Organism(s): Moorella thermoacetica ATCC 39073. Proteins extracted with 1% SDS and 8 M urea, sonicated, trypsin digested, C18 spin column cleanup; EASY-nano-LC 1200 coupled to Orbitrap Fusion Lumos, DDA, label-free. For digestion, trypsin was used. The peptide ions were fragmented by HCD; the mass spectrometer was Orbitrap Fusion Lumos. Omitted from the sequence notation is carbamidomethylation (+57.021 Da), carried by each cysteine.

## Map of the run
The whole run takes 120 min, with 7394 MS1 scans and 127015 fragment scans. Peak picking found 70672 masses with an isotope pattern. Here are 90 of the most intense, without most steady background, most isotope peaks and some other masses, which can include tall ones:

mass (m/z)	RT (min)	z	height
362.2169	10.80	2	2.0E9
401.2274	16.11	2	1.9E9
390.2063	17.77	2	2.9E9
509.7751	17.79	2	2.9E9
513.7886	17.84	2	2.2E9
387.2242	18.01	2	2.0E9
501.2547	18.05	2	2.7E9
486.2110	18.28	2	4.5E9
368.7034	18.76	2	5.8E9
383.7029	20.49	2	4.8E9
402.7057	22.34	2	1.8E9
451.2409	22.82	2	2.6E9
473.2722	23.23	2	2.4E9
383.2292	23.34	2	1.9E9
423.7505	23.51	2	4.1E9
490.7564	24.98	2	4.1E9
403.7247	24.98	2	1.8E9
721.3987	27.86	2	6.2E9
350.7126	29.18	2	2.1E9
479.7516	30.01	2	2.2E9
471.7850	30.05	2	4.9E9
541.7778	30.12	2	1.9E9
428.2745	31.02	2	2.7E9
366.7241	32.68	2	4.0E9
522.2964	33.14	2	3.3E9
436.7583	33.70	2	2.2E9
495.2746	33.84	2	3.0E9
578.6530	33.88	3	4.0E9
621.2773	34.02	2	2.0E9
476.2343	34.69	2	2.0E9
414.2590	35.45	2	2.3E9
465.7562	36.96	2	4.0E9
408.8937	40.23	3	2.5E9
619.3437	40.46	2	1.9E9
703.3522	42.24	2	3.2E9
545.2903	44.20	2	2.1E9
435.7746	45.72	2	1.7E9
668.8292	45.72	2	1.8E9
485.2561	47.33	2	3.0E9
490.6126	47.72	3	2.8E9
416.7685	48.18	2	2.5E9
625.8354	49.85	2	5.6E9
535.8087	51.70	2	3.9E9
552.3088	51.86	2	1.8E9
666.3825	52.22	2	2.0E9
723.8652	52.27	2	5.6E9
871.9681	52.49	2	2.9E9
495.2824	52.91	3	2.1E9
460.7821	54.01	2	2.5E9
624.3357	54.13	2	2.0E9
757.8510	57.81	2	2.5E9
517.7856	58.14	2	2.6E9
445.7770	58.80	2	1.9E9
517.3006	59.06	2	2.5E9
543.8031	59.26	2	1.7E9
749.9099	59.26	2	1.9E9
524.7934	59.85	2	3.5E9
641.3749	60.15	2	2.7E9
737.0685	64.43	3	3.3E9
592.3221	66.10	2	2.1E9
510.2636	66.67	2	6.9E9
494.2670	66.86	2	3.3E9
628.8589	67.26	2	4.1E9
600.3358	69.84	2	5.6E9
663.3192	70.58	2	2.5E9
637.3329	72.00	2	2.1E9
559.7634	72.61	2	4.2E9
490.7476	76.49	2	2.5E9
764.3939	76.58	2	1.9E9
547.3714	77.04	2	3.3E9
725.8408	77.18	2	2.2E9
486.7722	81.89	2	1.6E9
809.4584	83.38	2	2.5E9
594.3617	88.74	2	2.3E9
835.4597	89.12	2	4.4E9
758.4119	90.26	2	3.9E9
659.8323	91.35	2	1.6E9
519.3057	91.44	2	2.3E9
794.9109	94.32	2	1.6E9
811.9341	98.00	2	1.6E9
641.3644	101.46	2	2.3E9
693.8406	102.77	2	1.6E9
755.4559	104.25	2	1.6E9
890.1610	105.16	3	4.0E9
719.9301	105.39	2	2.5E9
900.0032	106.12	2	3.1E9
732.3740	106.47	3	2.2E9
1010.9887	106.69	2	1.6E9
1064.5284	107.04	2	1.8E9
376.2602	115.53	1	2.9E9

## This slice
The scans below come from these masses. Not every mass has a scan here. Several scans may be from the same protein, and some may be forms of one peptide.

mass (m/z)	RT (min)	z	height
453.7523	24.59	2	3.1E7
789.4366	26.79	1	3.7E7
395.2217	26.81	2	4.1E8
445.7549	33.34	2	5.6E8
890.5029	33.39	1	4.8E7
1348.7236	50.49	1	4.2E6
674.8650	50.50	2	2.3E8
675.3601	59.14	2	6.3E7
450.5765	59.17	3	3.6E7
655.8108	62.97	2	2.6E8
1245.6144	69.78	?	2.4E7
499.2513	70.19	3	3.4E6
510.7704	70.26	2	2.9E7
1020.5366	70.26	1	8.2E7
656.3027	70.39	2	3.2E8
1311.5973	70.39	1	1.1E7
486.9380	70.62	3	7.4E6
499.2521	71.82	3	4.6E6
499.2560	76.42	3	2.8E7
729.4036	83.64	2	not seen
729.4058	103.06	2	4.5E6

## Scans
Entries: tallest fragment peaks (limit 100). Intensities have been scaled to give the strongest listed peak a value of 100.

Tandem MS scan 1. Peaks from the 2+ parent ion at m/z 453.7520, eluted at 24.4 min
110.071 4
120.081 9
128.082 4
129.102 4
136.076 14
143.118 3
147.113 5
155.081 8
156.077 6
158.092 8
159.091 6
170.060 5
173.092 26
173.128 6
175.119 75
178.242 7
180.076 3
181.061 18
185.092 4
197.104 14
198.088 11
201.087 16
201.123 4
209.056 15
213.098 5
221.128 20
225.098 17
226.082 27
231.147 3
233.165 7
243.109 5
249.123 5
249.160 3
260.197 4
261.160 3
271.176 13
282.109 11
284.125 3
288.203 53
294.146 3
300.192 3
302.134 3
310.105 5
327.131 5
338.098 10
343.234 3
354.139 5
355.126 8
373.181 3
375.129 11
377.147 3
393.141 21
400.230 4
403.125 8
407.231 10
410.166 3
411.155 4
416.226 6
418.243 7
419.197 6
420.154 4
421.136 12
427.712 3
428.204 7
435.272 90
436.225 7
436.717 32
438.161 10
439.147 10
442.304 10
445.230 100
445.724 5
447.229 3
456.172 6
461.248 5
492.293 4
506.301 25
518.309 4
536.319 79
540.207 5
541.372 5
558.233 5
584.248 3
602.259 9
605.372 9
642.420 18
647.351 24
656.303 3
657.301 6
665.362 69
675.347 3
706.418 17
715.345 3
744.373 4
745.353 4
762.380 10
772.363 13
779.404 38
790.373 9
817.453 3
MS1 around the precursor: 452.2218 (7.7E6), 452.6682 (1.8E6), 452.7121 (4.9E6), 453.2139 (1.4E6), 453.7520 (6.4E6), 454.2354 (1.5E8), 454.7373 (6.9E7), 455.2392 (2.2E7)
Matched peaks: 129.102 y1-H2O | 147.113 y1 | 173.092 a2 | 201.087 b2 | 260.197 y2 | 284.125 b3-H2O | 302.134 b3 | 343.234 y3-CH4SO | 407.231 y3 | 442.304 y4-CH4SO | 506.301 y4 | 541.372 y5-CH4SO | 605.372 y5 | 642.420 y6-CH4SO | 706.418 y6 | 817.453 y7-H2O
Candidates: {"AETVVM(ox)LK": "99%"}
Protein: SLH domain-containing protein (Moth_0188, Q2RM16)
Likely also present: QNETFIR, charge 2, m/z 454.24; its peaks: 175.119 y1 | 243.109 b2 | 288.203 y2 | 435.272 y3 | 536.319 y4 | 665.362 y5 | 779.404 y6

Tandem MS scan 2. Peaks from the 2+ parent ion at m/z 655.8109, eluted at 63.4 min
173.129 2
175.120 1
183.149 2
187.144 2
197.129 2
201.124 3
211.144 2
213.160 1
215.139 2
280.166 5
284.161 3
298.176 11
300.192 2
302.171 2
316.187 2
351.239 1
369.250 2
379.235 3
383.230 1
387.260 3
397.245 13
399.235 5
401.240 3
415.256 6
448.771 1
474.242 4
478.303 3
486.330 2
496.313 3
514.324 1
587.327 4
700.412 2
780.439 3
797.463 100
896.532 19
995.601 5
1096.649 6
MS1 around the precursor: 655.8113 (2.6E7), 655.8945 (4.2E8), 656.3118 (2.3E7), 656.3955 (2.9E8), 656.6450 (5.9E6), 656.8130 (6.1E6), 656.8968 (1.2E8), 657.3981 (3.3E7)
Matched peaks: 175.120 y1
Candidates: {"FSDNGSLASWAR": "60%"}
Protein: SLH domain-containing protein (Moth_0188, Q2RM16), if the peptide is right
Likely also present: LTTVVPIIGGGQR, charge 2, m/z 655.89; its peaks: 215.139 b2 | 316.187 b3 | 415.256 b4 | 474.242 y5 | 514.324 b5 | 587.327 y6 | 700.412 y7 | 797.463 y8 | 896.532 y9 | 995.601 y10 | 1096.649 y11

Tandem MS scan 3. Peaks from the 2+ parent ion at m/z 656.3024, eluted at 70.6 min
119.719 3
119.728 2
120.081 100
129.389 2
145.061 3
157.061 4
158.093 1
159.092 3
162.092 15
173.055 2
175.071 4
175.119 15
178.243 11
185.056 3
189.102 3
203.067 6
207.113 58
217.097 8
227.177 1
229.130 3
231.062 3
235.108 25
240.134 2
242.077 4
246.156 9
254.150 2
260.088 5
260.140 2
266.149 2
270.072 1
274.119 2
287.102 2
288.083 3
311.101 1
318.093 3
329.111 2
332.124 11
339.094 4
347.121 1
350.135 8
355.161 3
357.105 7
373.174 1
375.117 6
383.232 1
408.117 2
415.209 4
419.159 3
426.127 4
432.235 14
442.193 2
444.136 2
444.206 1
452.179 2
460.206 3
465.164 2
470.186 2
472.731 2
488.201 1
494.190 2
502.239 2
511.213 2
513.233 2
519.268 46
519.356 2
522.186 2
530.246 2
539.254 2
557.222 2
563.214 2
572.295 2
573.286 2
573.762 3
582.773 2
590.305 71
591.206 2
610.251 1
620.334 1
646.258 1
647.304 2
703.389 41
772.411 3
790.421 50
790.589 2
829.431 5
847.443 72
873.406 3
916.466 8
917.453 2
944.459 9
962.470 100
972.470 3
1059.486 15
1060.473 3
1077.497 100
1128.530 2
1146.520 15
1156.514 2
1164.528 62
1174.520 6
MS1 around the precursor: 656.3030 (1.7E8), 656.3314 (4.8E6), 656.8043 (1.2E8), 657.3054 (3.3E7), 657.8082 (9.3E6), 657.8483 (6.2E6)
Matched peaks: 120.081 imm. F | 145.061 internal GS | 158.093 y1-NH3 | 159.092 imm. W | 173.055 internal N(deam)G | 175.071 internal SD-CO | 175.119 y1 | 185.056 internal SD-H2O | 203.067 internal SD | 207.113 a2 | 217.097 b2-H2O | 229.130 y2-NH3 | 231.062 internal DN(deam) | 235.108 b2 | 242.077 internal N(deam)GS-H2O | 246.156 y2 | 260.088 internal N(deam)GS | 274.119 internal SW | 288.083 internal DN(deam)G | 318.093 internal SDN(deam) | 332.124 b3-H2O | 350.135 b3 | 373.174 internal N(deam)GSL | 375.117 internal SDN(deam)G | 415.209 y3-NH3 | 432.235 y3 | 465.164 b4 | 472.731 y9-H2O++ | 494.190 a5 | 502.239 y4-NH3 | 519.268 y4 | 522.186 b5 | 530.246 y10-H2O++ | 539.254 y10++ | 572.295 y5-H2O | 573.762 y11-H2O++ | 582.773 y11++ | 590.305 y5 | 591.206 b6-H2O | 703.389 y6 | 772.411 y7-H2O | 790.421 y7 | 829.431 y8-H2O | 847.443 y8 | 944.459 y9-H2O | 962.470 y9 | 1059.486 y10-H2O | 1060.473 y10-NH3 | 1077.497 y10 | 1146.520 y11-H2O | 1164.528 y11
Candidates: {"FSDN(deam)GSLASWAR": "99%"}
Protein: SLH domain-containing protein (Moth_0188, Q2RM16)

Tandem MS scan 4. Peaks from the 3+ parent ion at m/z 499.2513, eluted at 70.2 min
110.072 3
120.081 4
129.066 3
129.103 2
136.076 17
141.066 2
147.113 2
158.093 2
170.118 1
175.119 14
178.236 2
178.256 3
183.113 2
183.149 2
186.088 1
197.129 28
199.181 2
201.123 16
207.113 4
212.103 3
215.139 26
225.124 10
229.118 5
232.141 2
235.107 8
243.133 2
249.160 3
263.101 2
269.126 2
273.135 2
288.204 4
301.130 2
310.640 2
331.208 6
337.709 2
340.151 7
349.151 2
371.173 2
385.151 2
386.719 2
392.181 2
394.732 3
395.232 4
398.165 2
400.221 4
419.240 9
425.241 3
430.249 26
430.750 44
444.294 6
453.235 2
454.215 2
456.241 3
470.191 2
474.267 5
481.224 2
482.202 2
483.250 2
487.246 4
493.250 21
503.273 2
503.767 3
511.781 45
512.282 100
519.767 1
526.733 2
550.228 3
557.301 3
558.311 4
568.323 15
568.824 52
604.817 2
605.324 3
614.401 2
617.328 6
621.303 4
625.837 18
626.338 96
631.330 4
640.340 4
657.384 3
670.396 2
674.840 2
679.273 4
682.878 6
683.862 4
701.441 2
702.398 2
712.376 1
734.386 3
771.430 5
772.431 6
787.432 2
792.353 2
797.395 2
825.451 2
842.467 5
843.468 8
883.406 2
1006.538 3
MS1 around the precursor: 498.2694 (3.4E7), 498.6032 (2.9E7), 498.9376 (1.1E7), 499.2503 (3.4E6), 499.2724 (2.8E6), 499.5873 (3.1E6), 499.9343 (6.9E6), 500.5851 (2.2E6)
Matched peaks: 158.093 y1-NH3 | 175.119 y1 | 232.141 y2 | 331.208 y3 | 444.294 y4 | 456.241 y14+++ | 493.250 prec-H2O+++ | 519.767 y10++ | 604.817 y12++ | 605.324 y12++ M+1 | 614.401 y6 | 631.330 y13-H2O++ | 640.340 y13++ | 683.862 y14++
Candidates: {"ESAAVAVESGLIVGR and a calcium ion in place of two protons (+37.947 Da), position not fixed by the fragments": "40%"}
Protein: SLH domain-containing protein (Moth_0188, Q2RM16), if the peptide is right

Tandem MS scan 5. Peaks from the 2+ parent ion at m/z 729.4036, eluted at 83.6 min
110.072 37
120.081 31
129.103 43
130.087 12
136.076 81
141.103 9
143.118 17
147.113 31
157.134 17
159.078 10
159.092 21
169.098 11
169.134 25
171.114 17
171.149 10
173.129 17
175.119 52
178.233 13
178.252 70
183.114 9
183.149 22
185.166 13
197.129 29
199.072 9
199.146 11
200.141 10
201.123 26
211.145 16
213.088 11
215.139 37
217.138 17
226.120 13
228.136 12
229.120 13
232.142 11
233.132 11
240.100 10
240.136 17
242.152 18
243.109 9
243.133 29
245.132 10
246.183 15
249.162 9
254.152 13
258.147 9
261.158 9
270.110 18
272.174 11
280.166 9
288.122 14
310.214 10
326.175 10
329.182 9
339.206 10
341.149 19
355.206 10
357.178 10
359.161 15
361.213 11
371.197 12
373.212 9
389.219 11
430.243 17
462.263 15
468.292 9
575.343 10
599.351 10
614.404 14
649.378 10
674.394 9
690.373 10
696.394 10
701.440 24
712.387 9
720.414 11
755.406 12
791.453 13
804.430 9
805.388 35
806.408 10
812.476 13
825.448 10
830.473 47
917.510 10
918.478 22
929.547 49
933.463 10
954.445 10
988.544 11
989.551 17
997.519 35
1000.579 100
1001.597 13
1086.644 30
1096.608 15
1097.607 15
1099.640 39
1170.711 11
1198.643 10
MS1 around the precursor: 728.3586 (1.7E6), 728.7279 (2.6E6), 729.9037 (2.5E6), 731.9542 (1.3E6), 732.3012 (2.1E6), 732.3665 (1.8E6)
Matched peaks: 175.119 y1 | 199.072 b2-H2O | 232.142 y2 | 240.136 internal SGL-H2O | 242.152 internal AAV | 258.147 internal SGL | 270.110 b3-H2O | 288.122 b3 | 329.182 internal SAAV | 341.149 b4-H2O | 359.161 b4 | 614.404 y6 | 701.440 y7 | 720.414 prec-H2O++ | 812.476 y8-H2O | 830.473 y8 | 929.547 y9 | 1000.579 y10 | 1099.640 y11 | 1170.711 y12
Candidates: {"ESAAVAVESGLIVGR": "99%"}
Protein: SLH domain-containing protein (Moth_0188, Q2RM16)

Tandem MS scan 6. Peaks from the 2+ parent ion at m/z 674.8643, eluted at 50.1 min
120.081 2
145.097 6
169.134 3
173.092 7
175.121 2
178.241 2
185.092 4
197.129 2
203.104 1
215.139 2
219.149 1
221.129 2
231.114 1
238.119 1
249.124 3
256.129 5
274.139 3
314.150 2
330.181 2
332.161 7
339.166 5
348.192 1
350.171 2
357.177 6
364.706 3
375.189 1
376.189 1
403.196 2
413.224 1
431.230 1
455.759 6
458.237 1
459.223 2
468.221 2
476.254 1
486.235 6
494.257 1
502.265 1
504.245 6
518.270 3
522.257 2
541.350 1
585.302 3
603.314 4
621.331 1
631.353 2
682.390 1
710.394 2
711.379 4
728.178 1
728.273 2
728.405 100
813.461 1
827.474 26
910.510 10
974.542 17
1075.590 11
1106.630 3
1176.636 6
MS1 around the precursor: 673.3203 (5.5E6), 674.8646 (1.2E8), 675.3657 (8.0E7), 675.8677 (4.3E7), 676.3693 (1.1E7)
Matched peaks: 120.081 imm. F | 145.097 a2 | 169.134 internal VP-CO | 173.092 b2 | 175.121 y1 | 185.092 internal TT-H2O | 197.129 internal VP | 203.104 internal TT | 221.129 internal TF-CO | 231.114 internal TF-H2O | 249.124 internal TF | 256.129 b3-H2O | 274.139 b3 | 330.181 y3-NH3 | 332.161 internal TTF-H2O | 348.192 internal TFV | 350.171 internal TTF | 357.177 b4-H2O | 364.706 y7++ | 375.189 b4 | 504.245 b5-H2O | 518.270 y5 | 522.257 b5 | 603.314 b6-H2O | 621.331 b6 | 631.353 y6 | 710.394 y7-H2O | 711.379 y7-NH3 | 728.405 y7 | 827.474 y8 | 974.542 y9 | 1075.590 y10 | 1176.636 y11
Candidates: {"TATTFVPLGNATR": "99%"}
Protein: SLH domain-containing protein (Moth_0188, Q2RM16)
Likely also present: EIPVPGSQPGIVR, charge 2, m/z 674.89; its peaks: 541.350 y5 | 813.461 y8 | 910.510 y9 | 1106.630 y11

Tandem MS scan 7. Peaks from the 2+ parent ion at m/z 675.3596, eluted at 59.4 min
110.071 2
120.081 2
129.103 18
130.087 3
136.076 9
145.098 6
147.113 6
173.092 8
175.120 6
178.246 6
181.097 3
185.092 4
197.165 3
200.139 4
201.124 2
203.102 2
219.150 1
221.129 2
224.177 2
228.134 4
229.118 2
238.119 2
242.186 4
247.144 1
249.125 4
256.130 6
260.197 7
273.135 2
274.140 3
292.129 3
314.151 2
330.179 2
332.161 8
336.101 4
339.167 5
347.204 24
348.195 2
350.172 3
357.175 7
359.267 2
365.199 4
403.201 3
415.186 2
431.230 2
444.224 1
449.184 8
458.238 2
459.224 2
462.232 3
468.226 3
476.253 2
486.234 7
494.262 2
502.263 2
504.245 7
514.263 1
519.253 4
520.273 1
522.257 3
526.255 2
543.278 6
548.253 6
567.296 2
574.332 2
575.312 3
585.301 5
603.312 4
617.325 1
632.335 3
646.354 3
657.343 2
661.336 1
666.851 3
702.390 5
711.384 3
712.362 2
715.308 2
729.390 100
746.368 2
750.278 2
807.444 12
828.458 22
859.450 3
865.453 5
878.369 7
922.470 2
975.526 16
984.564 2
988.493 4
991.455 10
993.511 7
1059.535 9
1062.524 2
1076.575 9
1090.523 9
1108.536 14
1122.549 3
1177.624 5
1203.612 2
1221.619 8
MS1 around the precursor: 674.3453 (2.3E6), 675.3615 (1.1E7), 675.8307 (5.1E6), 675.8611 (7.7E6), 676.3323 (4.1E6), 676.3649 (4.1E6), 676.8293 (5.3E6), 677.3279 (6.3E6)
Against scan 6, the neutral mass is about 0.99 Da heavier. The peaks in common include scan 6's b2, b3, b5 and y1. Shifted by that mass, divided by the ion's charge: scan 6's y5 to 519.253, y6 to 632.335, y7 to 729.390, y7++ to 365.199, y8 to 828.458.
Matched peaks: 120.081 imm. F | 145.098 a2 | 173.092 b2 | 175.120 y1 | 185.092 internal TT-H2O | 203.102 internal TT | 219.150 internal FV-CO | 221.129 internal TF-CO | 247.144 internal FV | 249.125 internal TF | 256.130 b3-H2O | 274.140 b3 | 330.179 y3-NH3 | 332.161 internal TTF-H2O | 347.204 y3 | 348.195 internal TFV | 350.172 internal TTF | 357.175 b4-H2O | 365.199 y7++ | 444.224 y4-H2O | 462.232 y4 | 494.262 a5 | 504.245 b5-H2O | 519.253 y5 | 522.257 b5 | 603.312 b6-H2O | 632.335 y6 | 666.851 prec-NH3++ | 711.384 y7-H2O | 712.362 y7-NH3 | 729.390 y7 | 828.458 y8 | 975.526 y9 | 1076.575 y10 | 1177.624 y11
Candidates: {"TATTFVPLGN(deam)ATR": "99%"}
Protein: SLH domain-containing protein (Moth_0188, Q2RM16)

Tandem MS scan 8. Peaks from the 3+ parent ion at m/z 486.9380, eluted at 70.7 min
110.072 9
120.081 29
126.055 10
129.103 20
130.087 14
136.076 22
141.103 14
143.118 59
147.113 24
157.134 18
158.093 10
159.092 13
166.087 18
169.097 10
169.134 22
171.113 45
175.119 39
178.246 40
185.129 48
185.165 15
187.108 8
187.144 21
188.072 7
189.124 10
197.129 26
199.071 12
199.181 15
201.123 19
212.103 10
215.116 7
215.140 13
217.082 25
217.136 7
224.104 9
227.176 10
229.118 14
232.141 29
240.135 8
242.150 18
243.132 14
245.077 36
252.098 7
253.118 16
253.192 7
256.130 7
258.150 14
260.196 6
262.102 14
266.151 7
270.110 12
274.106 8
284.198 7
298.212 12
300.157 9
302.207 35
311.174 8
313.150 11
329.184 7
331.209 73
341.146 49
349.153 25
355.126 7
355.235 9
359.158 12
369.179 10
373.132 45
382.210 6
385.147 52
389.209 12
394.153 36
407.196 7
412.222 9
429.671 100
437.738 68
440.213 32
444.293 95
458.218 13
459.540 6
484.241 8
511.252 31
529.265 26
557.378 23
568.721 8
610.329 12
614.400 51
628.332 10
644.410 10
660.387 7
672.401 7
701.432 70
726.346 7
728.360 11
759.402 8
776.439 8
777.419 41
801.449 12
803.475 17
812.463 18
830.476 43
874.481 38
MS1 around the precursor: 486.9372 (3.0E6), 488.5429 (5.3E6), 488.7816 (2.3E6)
Matched peaks: 158.093 y1-NH3 | 175.119 y1 | 199.071 b2-H2O | 215.116 y2-NH3 | 217.082 b2 | 232.141 y2 | 242.150 internal AAV | 270.110 b3-H2O | 274.106 internal ESG | 284.198 internal GLI | 300.157 internal AVE | 329.184 internal SAAV | 331.209 y3 | 341.146 b4-H2O | 359.158 b4 | 440.213 b5-H2O | 444.293 y4 | 511.252 b6-H2O | 529.265 b6 | 557.378 y5 | 614.400 y6 | 628.332 b7 | 701.432 y7 | 812.463 y8-H2O | 830.476 y8
Candidates: {"ESAAVAVESGLIVGR isolated at M+1": "99%"}
Protein: SLH domain-containing protein (Moth_0188, Q2RM16)

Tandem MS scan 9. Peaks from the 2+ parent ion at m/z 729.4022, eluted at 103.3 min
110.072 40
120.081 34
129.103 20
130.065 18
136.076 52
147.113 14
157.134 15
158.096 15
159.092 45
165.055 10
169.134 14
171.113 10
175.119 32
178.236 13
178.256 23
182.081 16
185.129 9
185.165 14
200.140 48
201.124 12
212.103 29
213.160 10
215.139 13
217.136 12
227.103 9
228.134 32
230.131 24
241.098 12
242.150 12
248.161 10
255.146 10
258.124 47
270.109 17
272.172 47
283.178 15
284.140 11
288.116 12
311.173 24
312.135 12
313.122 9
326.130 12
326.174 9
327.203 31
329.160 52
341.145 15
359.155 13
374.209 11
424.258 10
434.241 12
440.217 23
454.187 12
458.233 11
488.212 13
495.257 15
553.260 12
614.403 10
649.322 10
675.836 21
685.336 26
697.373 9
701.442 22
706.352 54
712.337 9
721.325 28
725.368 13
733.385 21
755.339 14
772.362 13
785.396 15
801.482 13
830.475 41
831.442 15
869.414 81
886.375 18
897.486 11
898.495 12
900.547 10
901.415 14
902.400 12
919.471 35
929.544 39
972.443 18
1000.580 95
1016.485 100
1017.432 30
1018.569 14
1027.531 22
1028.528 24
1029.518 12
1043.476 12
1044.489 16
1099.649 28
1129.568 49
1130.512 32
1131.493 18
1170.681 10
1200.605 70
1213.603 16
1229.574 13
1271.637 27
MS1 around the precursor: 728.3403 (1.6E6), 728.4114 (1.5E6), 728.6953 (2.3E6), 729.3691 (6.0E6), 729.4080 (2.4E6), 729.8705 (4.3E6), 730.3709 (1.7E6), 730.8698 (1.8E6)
The same precursor as scan 5, but 20 min later. Shared peaks include scan 5's b4, y1, y6, y7, y8, y9, y10 and y11.
Matched peaks: 175.119 y1 | 270.109 b3-H2O | 288.116 b3 | 341.145 b4-H2O | 359.155 b4 | 440.217 b5-H2O | 458.233 b5 | 614.403 y6 | 701.442 y7 | 830.475 y8 | 901.415 b10 | 929.544 y9 | 1000.580 y10 | 1099.649 y11 | 1170.681 y12
Candidates: {"ESAAVAVESGLIVGR": "99%"}
Protein: SLH domain-containing protein (Moth_0188, Q2RM16)
Likely also present: NLVIMMMEGAGYK, charge 2, m/z 728.85; its peaks: 147.113 y1 | 228.134 b2 | 327.203 b3 | 495.257 y5 | 755.339 y7 | 886.375 y8 | 1130.512 y10 | 1229.574 y11

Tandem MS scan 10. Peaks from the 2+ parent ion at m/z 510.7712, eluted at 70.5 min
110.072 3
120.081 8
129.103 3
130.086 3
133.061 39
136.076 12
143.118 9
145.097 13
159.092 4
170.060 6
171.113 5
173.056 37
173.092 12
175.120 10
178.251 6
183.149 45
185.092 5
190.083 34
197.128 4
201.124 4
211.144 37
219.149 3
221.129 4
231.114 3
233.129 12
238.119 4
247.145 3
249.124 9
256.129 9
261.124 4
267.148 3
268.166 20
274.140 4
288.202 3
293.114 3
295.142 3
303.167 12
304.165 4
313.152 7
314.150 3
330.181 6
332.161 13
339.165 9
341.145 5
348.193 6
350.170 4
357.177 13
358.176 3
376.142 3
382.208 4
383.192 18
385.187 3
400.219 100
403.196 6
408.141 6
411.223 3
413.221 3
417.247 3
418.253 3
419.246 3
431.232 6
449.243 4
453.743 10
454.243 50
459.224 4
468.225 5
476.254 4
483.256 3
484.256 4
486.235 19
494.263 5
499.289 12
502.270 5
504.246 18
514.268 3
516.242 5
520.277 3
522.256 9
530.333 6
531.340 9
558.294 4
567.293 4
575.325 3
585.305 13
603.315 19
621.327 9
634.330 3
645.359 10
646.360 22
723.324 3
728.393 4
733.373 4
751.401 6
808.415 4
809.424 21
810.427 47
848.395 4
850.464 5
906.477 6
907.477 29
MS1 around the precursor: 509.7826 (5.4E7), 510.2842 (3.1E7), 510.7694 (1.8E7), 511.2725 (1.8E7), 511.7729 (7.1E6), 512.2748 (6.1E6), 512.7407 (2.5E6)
Against scan 6, the neutral mass is about 328.19 Da lighter. Shared peaks include scan 6's b2, b3, b5 and b6. Moved by the same mass: scan 6's y5 to 190.083 (y2 here), y6 to 303.167 (y3 here), y7 to 400.219 (y4 here), y8 to 499.289 (y5 here), y9 to 646.360 (y6 here).
Matched peaks: 120.081 imm. F | 133.061 y1 | 145.097 a2 | 173.056 y2-NH3 | 173.092 b2 | 190.083 y2 | 256.129 b3-H2O | 268.166 internal PLG | 274.140 b3 | 303.167 y3 | 330.181 internal TFV-H2O | 332.161 internal TTF-H2O | 348.193 internal TFV | 350.170 internal TTF | 357.177 b4-H2O | 382.208 y4-H2O | 383.192 y4-NH3 | 400.219 y4 | 449.243 internal TTFV | 494.263 a5 | 499.289 y5 | 504.246 b5-H2O | 522.256 b5 | 603.315 b6-H2O | 621.327 b6 | 646.360 y6
Candidates: {"TATTFVPLGN": "99%"}
Protein: SLH domain-containing protein (Moth_0188, Q2RM16)

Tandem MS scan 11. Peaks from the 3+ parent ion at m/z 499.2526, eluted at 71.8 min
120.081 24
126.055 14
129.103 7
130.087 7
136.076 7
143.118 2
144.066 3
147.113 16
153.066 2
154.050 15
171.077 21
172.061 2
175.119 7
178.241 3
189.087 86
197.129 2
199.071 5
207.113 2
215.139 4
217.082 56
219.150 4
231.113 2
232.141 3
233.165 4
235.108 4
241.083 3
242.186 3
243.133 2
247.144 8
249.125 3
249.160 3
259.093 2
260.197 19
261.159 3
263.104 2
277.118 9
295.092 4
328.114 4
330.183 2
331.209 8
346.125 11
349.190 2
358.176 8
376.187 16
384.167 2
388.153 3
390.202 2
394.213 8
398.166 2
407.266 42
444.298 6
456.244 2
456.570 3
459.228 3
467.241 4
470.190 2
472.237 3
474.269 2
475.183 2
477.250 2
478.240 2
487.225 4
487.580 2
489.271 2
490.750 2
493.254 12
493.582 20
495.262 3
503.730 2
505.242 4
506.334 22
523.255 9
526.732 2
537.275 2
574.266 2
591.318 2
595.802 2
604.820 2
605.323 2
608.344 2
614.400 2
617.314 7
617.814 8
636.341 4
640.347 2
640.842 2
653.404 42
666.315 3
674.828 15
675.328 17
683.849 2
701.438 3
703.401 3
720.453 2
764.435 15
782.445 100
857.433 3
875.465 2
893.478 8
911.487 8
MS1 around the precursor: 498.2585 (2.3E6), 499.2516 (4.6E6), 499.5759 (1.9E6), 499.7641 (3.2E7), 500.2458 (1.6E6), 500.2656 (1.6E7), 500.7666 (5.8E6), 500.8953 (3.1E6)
Matched peaks: 175.119 y1 | 189.087 a2 | 199.071 b2-H2O | 217.082 b2 | 232.141 y2 | 331.209 y3 | 444.298 y4 | 493.254 prec-H2O+++ | 493.582 prec-NH3+++ | 604.820 y12++ | 605.323 y12++ M+1 | 614.400 y6 | 683.849 y14++ | 701.438 y7
Candidates: {"ESAAVAVESGLIVGR + a calcium ion in place of two protons (+37.947 Da) (site open)": "35%"}
Protein: SLH domain-containing protein (Moth_0188, Q2RM16), if the peptide is right

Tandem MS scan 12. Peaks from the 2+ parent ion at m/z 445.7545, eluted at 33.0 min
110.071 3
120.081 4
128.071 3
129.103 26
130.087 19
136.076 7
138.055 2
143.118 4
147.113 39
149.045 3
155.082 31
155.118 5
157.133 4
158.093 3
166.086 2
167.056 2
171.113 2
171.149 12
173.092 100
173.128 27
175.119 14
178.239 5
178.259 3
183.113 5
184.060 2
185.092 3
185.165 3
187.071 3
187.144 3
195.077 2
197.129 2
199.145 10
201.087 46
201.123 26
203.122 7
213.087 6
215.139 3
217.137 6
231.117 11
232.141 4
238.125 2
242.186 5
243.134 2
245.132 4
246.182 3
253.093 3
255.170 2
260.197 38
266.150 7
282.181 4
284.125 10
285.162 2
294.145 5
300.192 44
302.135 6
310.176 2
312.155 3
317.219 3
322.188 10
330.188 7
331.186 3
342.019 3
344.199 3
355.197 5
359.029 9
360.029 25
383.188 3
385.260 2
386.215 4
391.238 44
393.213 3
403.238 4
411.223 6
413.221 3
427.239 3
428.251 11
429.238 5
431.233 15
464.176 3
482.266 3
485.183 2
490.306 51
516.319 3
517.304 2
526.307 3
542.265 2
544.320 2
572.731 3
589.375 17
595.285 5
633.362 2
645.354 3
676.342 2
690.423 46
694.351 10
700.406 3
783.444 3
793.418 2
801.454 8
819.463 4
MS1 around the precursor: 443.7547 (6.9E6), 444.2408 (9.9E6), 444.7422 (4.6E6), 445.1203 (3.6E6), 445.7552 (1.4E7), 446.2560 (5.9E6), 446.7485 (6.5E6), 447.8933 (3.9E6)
Compared with scan 1, the neutral mass is about 16.00 Da lighter. Shared peaks include that scan's b2, b3, y1 and y2. Shifted by that mass: that scan's y3 to 391.238, y4 to 490.306, y5 to 589.375, y6 to 690.423.
Matched peaks: 129.103 y1-H2O | 130.087 y1-NH3 | 147.113 y1 | 171.149 internal VV-CO | 173.092 a2 | 173.128 internal TV-CO | 183.113 internal TV-H2O | 199.145 internal VV | 201.087 b2 | 201.123 internal TV | 203.122 internal VM-CO | 217.137 internal ML-CO | 231.117 internal VM | 242.186 y2-H2O | 245.132 internal ML | 260.197 y2 | 282.181 internal TVV-H2O | 284.125 b3-H2O | 300.192 internal TVV | 302.135 b3 | 330.188 internal VVM | 344.199 internal VML | 391.238 y3 | 429.238 internal ETVV | 431.233 internal TVVM | 482.266 b5-H2O | 490.306 y4 | 589.375 y5 | 690.423 y6 | 801.454 y7-H2O | 819.463 y7
Candidates: {"AETVVMLK": "99%"}
Protein: SLH domain-containing protein (Moth_0188, Q2RM16)

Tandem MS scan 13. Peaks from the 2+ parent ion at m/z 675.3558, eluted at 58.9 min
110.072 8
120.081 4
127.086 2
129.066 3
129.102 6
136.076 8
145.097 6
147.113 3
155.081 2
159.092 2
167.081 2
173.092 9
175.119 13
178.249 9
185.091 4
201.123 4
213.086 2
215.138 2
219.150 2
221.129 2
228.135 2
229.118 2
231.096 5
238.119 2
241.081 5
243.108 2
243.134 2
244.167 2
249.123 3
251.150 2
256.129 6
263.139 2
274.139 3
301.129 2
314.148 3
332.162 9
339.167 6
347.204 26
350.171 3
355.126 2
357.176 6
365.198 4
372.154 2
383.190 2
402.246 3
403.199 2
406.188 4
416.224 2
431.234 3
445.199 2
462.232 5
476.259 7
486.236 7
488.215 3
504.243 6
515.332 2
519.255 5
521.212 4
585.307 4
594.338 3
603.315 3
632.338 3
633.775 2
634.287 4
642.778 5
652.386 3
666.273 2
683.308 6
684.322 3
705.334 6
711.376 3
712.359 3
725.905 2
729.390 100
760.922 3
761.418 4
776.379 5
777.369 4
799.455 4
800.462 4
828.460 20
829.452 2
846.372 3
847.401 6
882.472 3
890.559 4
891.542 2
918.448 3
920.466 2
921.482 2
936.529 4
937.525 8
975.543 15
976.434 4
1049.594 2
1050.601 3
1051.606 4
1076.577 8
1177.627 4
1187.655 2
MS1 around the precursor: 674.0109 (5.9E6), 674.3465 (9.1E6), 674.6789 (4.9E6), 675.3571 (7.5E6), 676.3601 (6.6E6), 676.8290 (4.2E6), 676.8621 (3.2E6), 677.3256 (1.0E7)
Same precursor as scan 7 and at about the same time. Recurring here: that scan's y4, y5, y6, y7, y7++, y8, y10 and y11.
Matched peaks: 120.081 imm. F | 145.097 a2 | 155.081 b2-H2O | 173.092 b2 | 175.119 y1 | 221.129 internal TF-CO | 249.123 internal TF | 256.129 b3-H2O | 274.139 b3 | 332.162 internal TTF-H2O | 347.204 y3 | 350.171 internal TTF | 357.176 b4-H2O | 365.198 y7++ | 383.190 internal PLGN(deam) | 445.199 y4-NH3 | 462.232 y4 | 504.243 b5-H2O | 519.255 y5 | 603.315 b6-H2O | 632.338 y6 | 711.376 y7-H2O | 712.359 y7-NH3 | 729.390 y7 | 828.460 y8 | 1076.577 y10 | 1177.627 y11
Candidates: {"TATTFVPLGN(deam)ATR": "99%"}
Protein: SLH domain-containing protein (Moth_0188, Q2RM16)

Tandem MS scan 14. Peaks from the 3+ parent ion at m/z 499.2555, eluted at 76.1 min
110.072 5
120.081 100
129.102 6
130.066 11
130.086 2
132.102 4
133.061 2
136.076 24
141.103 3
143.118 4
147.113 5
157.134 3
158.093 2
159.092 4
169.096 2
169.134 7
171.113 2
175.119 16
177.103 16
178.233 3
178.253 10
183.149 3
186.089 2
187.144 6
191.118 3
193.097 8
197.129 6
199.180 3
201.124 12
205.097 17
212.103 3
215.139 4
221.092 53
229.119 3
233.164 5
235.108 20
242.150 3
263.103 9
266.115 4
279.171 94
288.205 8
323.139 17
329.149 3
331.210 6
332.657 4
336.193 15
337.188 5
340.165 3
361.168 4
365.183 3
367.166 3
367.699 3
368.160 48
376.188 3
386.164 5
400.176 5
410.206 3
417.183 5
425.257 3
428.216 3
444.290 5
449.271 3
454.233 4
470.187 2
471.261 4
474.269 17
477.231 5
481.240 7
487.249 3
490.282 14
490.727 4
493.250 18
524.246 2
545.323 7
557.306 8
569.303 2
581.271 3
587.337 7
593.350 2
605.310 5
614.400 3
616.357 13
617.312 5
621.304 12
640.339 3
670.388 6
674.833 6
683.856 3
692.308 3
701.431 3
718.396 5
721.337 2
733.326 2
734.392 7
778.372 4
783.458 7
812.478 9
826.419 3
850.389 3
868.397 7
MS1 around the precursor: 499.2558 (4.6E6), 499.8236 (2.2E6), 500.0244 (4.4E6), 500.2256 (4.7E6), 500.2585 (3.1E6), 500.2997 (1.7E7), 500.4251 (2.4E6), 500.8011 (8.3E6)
Matched peaks: 158.093 y1-NH3 | 175.119 y1 | 331.210 y3 | 444.290 y4 | 493.250 prec-H2O+++ | 569.303 y11++ | 614.400 y6 | 640.339 y13++ | 683.856 y14++ | 701.431 y7
Candidates: {"ESAAVAVESGLIVGR, carrying a potassium ion in place of a proton (+37.956 Da) at an undetermined site": "30%"}
Protein: SLH domain-containing protein (Moth_0188, Q2RM16), if the peptide is right

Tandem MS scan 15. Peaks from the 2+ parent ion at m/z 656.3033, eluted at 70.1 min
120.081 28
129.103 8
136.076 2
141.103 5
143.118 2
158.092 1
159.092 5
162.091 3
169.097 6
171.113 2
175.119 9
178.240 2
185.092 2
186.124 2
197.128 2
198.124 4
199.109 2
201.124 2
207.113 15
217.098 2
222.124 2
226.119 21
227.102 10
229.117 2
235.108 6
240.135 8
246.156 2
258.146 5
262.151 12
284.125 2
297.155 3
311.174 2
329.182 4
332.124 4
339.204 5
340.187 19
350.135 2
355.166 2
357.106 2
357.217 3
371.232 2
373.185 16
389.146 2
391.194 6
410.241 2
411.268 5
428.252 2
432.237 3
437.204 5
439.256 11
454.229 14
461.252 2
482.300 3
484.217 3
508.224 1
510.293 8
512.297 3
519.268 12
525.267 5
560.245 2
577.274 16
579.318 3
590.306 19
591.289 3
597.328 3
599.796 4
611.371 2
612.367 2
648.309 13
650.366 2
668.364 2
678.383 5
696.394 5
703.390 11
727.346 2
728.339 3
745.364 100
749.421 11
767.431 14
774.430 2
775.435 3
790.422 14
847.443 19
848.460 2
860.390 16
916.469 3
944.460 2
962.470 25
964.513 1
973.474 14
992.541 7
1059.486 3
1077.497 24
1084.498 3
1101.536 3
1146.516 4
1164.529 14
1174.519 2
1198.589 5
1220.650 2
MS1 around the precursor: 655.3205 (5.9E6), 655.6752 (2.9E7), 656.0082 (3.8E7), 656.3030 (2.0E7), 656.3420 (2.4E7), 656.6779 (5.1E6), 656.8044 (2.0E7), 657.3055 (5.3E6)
Same precursor as scan 3 and at about the same time. Recurring here: scan 3's y4, y5, y6, y7, y8, y9, y10 and y11.
Matched peaks: 120.081 imm. F | 158.092 y1-NH3 | 159.092 imm. W | 175.119 y1 | 207.113 a2 | 217.098 b2-H2O | 235.108 b2 | 240.135 internal GSL-H2O | 246.156 y2 | 258.146 internal GSL | 329.182 internal GSLA | 332.124 b3-H2O | 350.135 b3 | 432.237 y3 | 519.268 y4 | 590.306 y5 | 703.390 y6 | 790.422 y7 | 847.443 y8 | 944.460 y9-H2O | 962.470 y9 | 1059.486 y10-H2O | 1077.497 y10 | 1146.516 y11-H2O | 1164.529 y11
Candidates: {"FSDN(deam)GSLASWAR": "99%"}
Protein: SLH domain-containing protein (Moth_0188, Q2RM16)

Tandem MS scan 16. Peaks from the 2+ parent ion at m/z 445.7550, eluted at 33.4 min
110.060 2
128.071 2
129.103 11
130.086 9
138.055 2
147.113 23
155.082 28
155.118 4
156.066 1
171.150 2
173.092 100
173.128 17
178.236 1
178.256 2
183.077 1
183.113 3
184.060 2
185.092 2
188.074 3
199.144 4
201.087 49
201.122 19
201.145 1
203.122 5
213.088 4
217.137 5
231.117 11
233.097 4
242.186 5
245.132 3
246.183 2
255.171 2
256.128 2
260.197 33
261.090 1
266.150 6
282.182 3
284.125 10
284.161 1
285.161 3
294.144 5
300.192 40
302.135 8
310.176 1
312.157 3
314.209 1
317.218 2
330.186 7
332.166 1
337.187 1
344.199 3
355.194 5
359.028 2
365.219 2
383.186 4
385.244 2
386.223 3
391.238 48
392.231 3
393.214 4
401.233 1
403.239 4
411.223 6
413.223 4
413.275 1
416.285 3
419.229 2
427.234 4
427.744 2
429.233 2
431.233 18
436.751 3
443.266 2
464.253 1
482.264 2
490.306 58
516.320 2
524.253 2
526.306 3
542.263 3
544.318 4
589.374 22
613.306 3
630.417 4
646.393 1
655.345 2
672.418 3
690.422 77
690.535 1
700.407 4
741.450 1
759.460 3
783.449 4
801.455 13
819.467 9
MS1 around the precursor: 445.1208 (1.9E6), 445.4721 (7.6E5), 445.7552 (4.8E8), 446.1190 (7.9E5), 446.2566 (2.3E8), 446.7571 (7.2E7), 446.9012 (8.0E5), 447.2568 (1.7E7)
Same precursor as scan 12 and at about the same time. Recurring here: that scan's b3, y1, y2, y3, y4, y5, y6 and y7.
Matched peaks: 129.103 y1-H2O | 130.086 y1-NH3 | 147.113 y1 | 171.150 internal VV-CO | 173.092 a2 | 173.128 internal TV-CO | 183.077 b2-H2O | 183.113 internal TV-H2O | 199.144 internal VV | 201.087 b2 | 201.122 internal TV | 203.122 internal VM-CO | 217.137 internal ML-CO | 231.117 internal VM | 242.186 y2-H2O | 245.132 internal ML | 260.197 y2 | 282.182 internal TVV-H2O | 284.125 b3-H2O | 300.192 internal TVV | 302.135 b3 | 330.186 internal VVM | 344.199 internal VML | 391.238 y3 | 401.233 y7-H2O++ | 429.233 internal ETVV | 431.233 internal TVVM | 436.751 prec-H2O++ | 443.266 internal VVML | 482.264 b5-H2O | 490.306 y4 | 589.374 y5 | 613.306 b6-H2O | 672.418 y6-H2O | 690.422 y6 | 801.455 y7-H2O | 819.467 y7
Candidates: {"AETVVMLK": "99%"}
Protein: SLH domain-containing protein (Moth_0188, Q2RM16)

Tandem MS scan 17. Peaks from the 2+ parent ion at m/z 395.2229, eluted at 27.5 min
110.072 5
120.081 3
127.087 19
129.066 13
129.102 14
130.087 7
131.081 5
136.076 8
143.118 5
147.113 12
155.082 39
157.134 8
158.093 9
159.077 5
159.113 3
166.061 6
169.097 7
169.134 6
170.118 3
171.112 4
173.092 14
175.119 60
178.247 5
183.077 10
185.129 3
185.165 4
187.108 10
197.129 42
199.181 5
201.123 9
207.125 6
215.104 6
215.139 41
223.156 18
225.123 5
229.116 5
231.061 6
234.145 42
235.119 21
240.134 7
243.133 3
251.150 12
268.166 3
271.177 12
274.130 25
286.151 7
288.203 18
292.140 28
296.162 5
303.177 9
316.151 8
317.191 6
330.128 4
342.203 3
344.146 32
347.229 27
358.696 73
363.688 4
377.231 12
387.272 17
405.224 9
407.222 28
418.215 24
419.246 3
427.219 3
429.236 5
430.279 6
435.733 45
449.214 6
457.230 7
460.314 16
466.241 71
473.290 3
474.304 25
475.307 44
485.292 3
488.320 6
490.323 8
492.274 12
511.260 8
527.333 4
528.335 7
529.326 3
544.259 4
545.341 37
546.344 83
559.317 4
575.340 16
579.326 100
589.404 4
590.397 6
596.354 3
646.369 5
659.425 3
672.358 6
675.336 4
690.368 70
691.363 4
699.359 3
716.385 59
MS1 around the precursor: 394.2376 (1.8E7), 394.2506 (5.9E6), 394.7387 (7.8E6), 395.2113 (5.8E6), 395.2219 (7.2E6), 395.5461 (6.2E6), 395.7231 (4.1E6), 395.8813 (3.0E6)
Matched peaks: 129.102 y1-H2O | 130.087 y1-NH3 | 147.113 y1 | 187.108 a2 | 215.104 b2 | 234.145 y2 | 330.128 b3 | 347.229 y3 | 460.314 y4 | 575.340 y5 | 672.358 y6-H2O | 690.368 y6
Candidates: {"VDDILSK": "90%"}
Protein: SLH domain-containing protein (Moth_0188, Q2RM16)

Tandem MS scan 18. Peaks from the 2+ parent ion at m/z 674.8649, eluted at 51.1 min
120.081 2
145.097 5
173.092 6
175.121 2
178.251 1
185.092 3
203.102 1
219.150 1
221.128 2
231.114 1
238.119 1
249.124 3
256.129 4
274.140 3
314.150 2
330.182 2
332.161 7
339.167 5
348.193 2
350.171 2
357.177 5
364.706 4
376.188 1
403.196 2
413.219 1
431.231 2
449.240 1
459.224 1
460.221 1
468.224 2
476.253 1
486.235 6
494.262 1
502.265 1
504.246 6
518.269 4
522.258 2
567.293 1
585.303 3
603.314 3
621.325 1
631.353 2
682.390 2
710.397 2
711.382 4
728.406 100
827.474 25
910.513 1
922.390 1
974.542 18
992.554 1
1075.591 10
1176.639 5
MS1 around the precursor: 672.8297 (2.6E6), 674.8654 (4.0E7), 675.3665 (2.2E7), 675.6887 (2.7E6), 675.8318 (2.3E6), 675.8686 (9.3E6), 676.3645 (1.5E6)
The same precursor as scan 6. Shared peaks include that scan's y5, y6, y7, y7++, y8, y9, y10 and y11.
Matched peaks: 120.081 imm. F | 145.097 a2 | 173.092 b2 | 175.121 y1 | 185.092 internal TT-H2O | 203.102 internal TT | 221.128 internal TF-CO | 231.114 internal TF-H2O | 249.124 internal TF | 256.129 b3-H2O | 274.140 b3 | 330.182 y3-NH3 | 332.161 internal TTF-H2O | 348.193 internal TFV | 350.171 internal TTF | 357.177 b4-H2O | 364.706 y7++ | 449.240 internal TTFV | 494.262 a5 | 504.246 b5-H2O | 518.269 y5 | 522.258 b5 | 603.314 b6-H2O | 621.325 b6 | 631.353 y6 | 710.397 y7-H2O | 711.382 y7-NH3 | 728.406 y7 | 827.474 y8 | 974.542 y9 | 1075.591 y10 | 1176.639 y11
Candidates: {"TATTFVPLGNATR": "99%"}
Protein: SLH domain-containing protein (Moth_0188, Q2RM16)

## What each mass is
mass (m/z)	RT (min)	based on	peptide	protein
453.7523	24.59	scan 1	AETVVM(ox)LK	SLH domain-containing protein (Q2RM16)
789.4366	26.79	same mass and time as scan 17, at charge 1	VDDILSK	SLH domain-containing protein (Q2RM16)
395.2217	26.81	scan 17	VDDILSK	SLH domain-containing protein (Q2RM16)
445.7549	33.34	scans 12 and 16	AETVVMLK	SLH domain-containing protein (Q2RM16)
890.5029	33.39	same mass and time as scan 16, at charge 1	AETVVMLK	SLH domain-containing protein (Q2RM16)
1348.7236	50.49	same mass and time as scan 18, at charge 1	TATTFVPLGNATR	SLH domain-containing protein (Q2RM16)
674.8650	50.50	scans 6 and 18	TATTFVPLGNATR	SLH domain-containing protein (Q2RM16)
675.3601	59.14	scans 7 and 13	TATTFVPLGN(deam)ATR	SLH domain-containing protein (Q2RM16)
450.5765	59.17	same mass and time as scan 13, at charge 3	TATTFVPLGN(deam)ATR	SLH domain-containing protein (Q2RM16)
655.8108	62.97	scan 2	FSDNGSLASWAR (uncertain)	SLH domain-containing protein (Q2RM16), if the peptide is right
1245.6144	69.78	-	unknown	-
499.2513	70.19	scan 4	ESAAVAVESGLIVGR with a calcium ion in place of two protons (+37.947 Da) (unlocalised) (only a guess)	SLH domain-containing protein (Q2RM16), if the peptide is right
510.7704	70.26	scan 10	TATTFVPLGN	SLH domain-containing protein (Q2RM16)
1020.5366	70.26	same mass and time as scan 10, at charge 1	TATTFVPLGN	SLH domain-containing protein (Q2RM16)
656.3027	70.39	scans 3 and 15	FSDN(deam)GSLASWAR	SLH domain-containing protein (Q2RM16)
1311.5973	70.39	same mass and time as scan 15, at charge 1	FSDN(deam)GSLASWAR	SLH domain-containing protein (Q2RM16)
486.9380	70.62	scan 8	ESAAVAVESGLIVGR isolated at M+1	SLH domain-containing protein (Q2RM16)
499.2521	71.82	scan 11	ESAAVAVESGLIVGR, carrying a calcium ion in place of two protons (+37.947 Da) at an undetermined site (only a guess)	SLH domain-containing protein (Q2RM16), if the peptide is right
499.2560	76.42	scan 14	ESAAVAVESGLIVGR plus a potassium ion in place of a proton (+37.956 Da), site not determined (only a guess)	SLH domain-containing protein (Q2RM16), if the peptide is right
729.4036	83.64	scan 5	ESAAVAVESGLIVGR	SLH domain-containing protein (Q2RM16)
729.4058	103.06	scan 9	ESAAVAVESGLIVGR	SLH domain-containing protein (Q2RM16)

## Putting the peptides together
- Scans 1, 3, 5, 6, 7, 8, 9, 10, 12, 13, 15, 16, 17 and 18: 6 peptides of SLH domain-containing protein (Moth_0188, Q2RM16). These scans cover residues 696-750 of its 756 residues. Scans 2, 4, 11 and 14 may belong here too.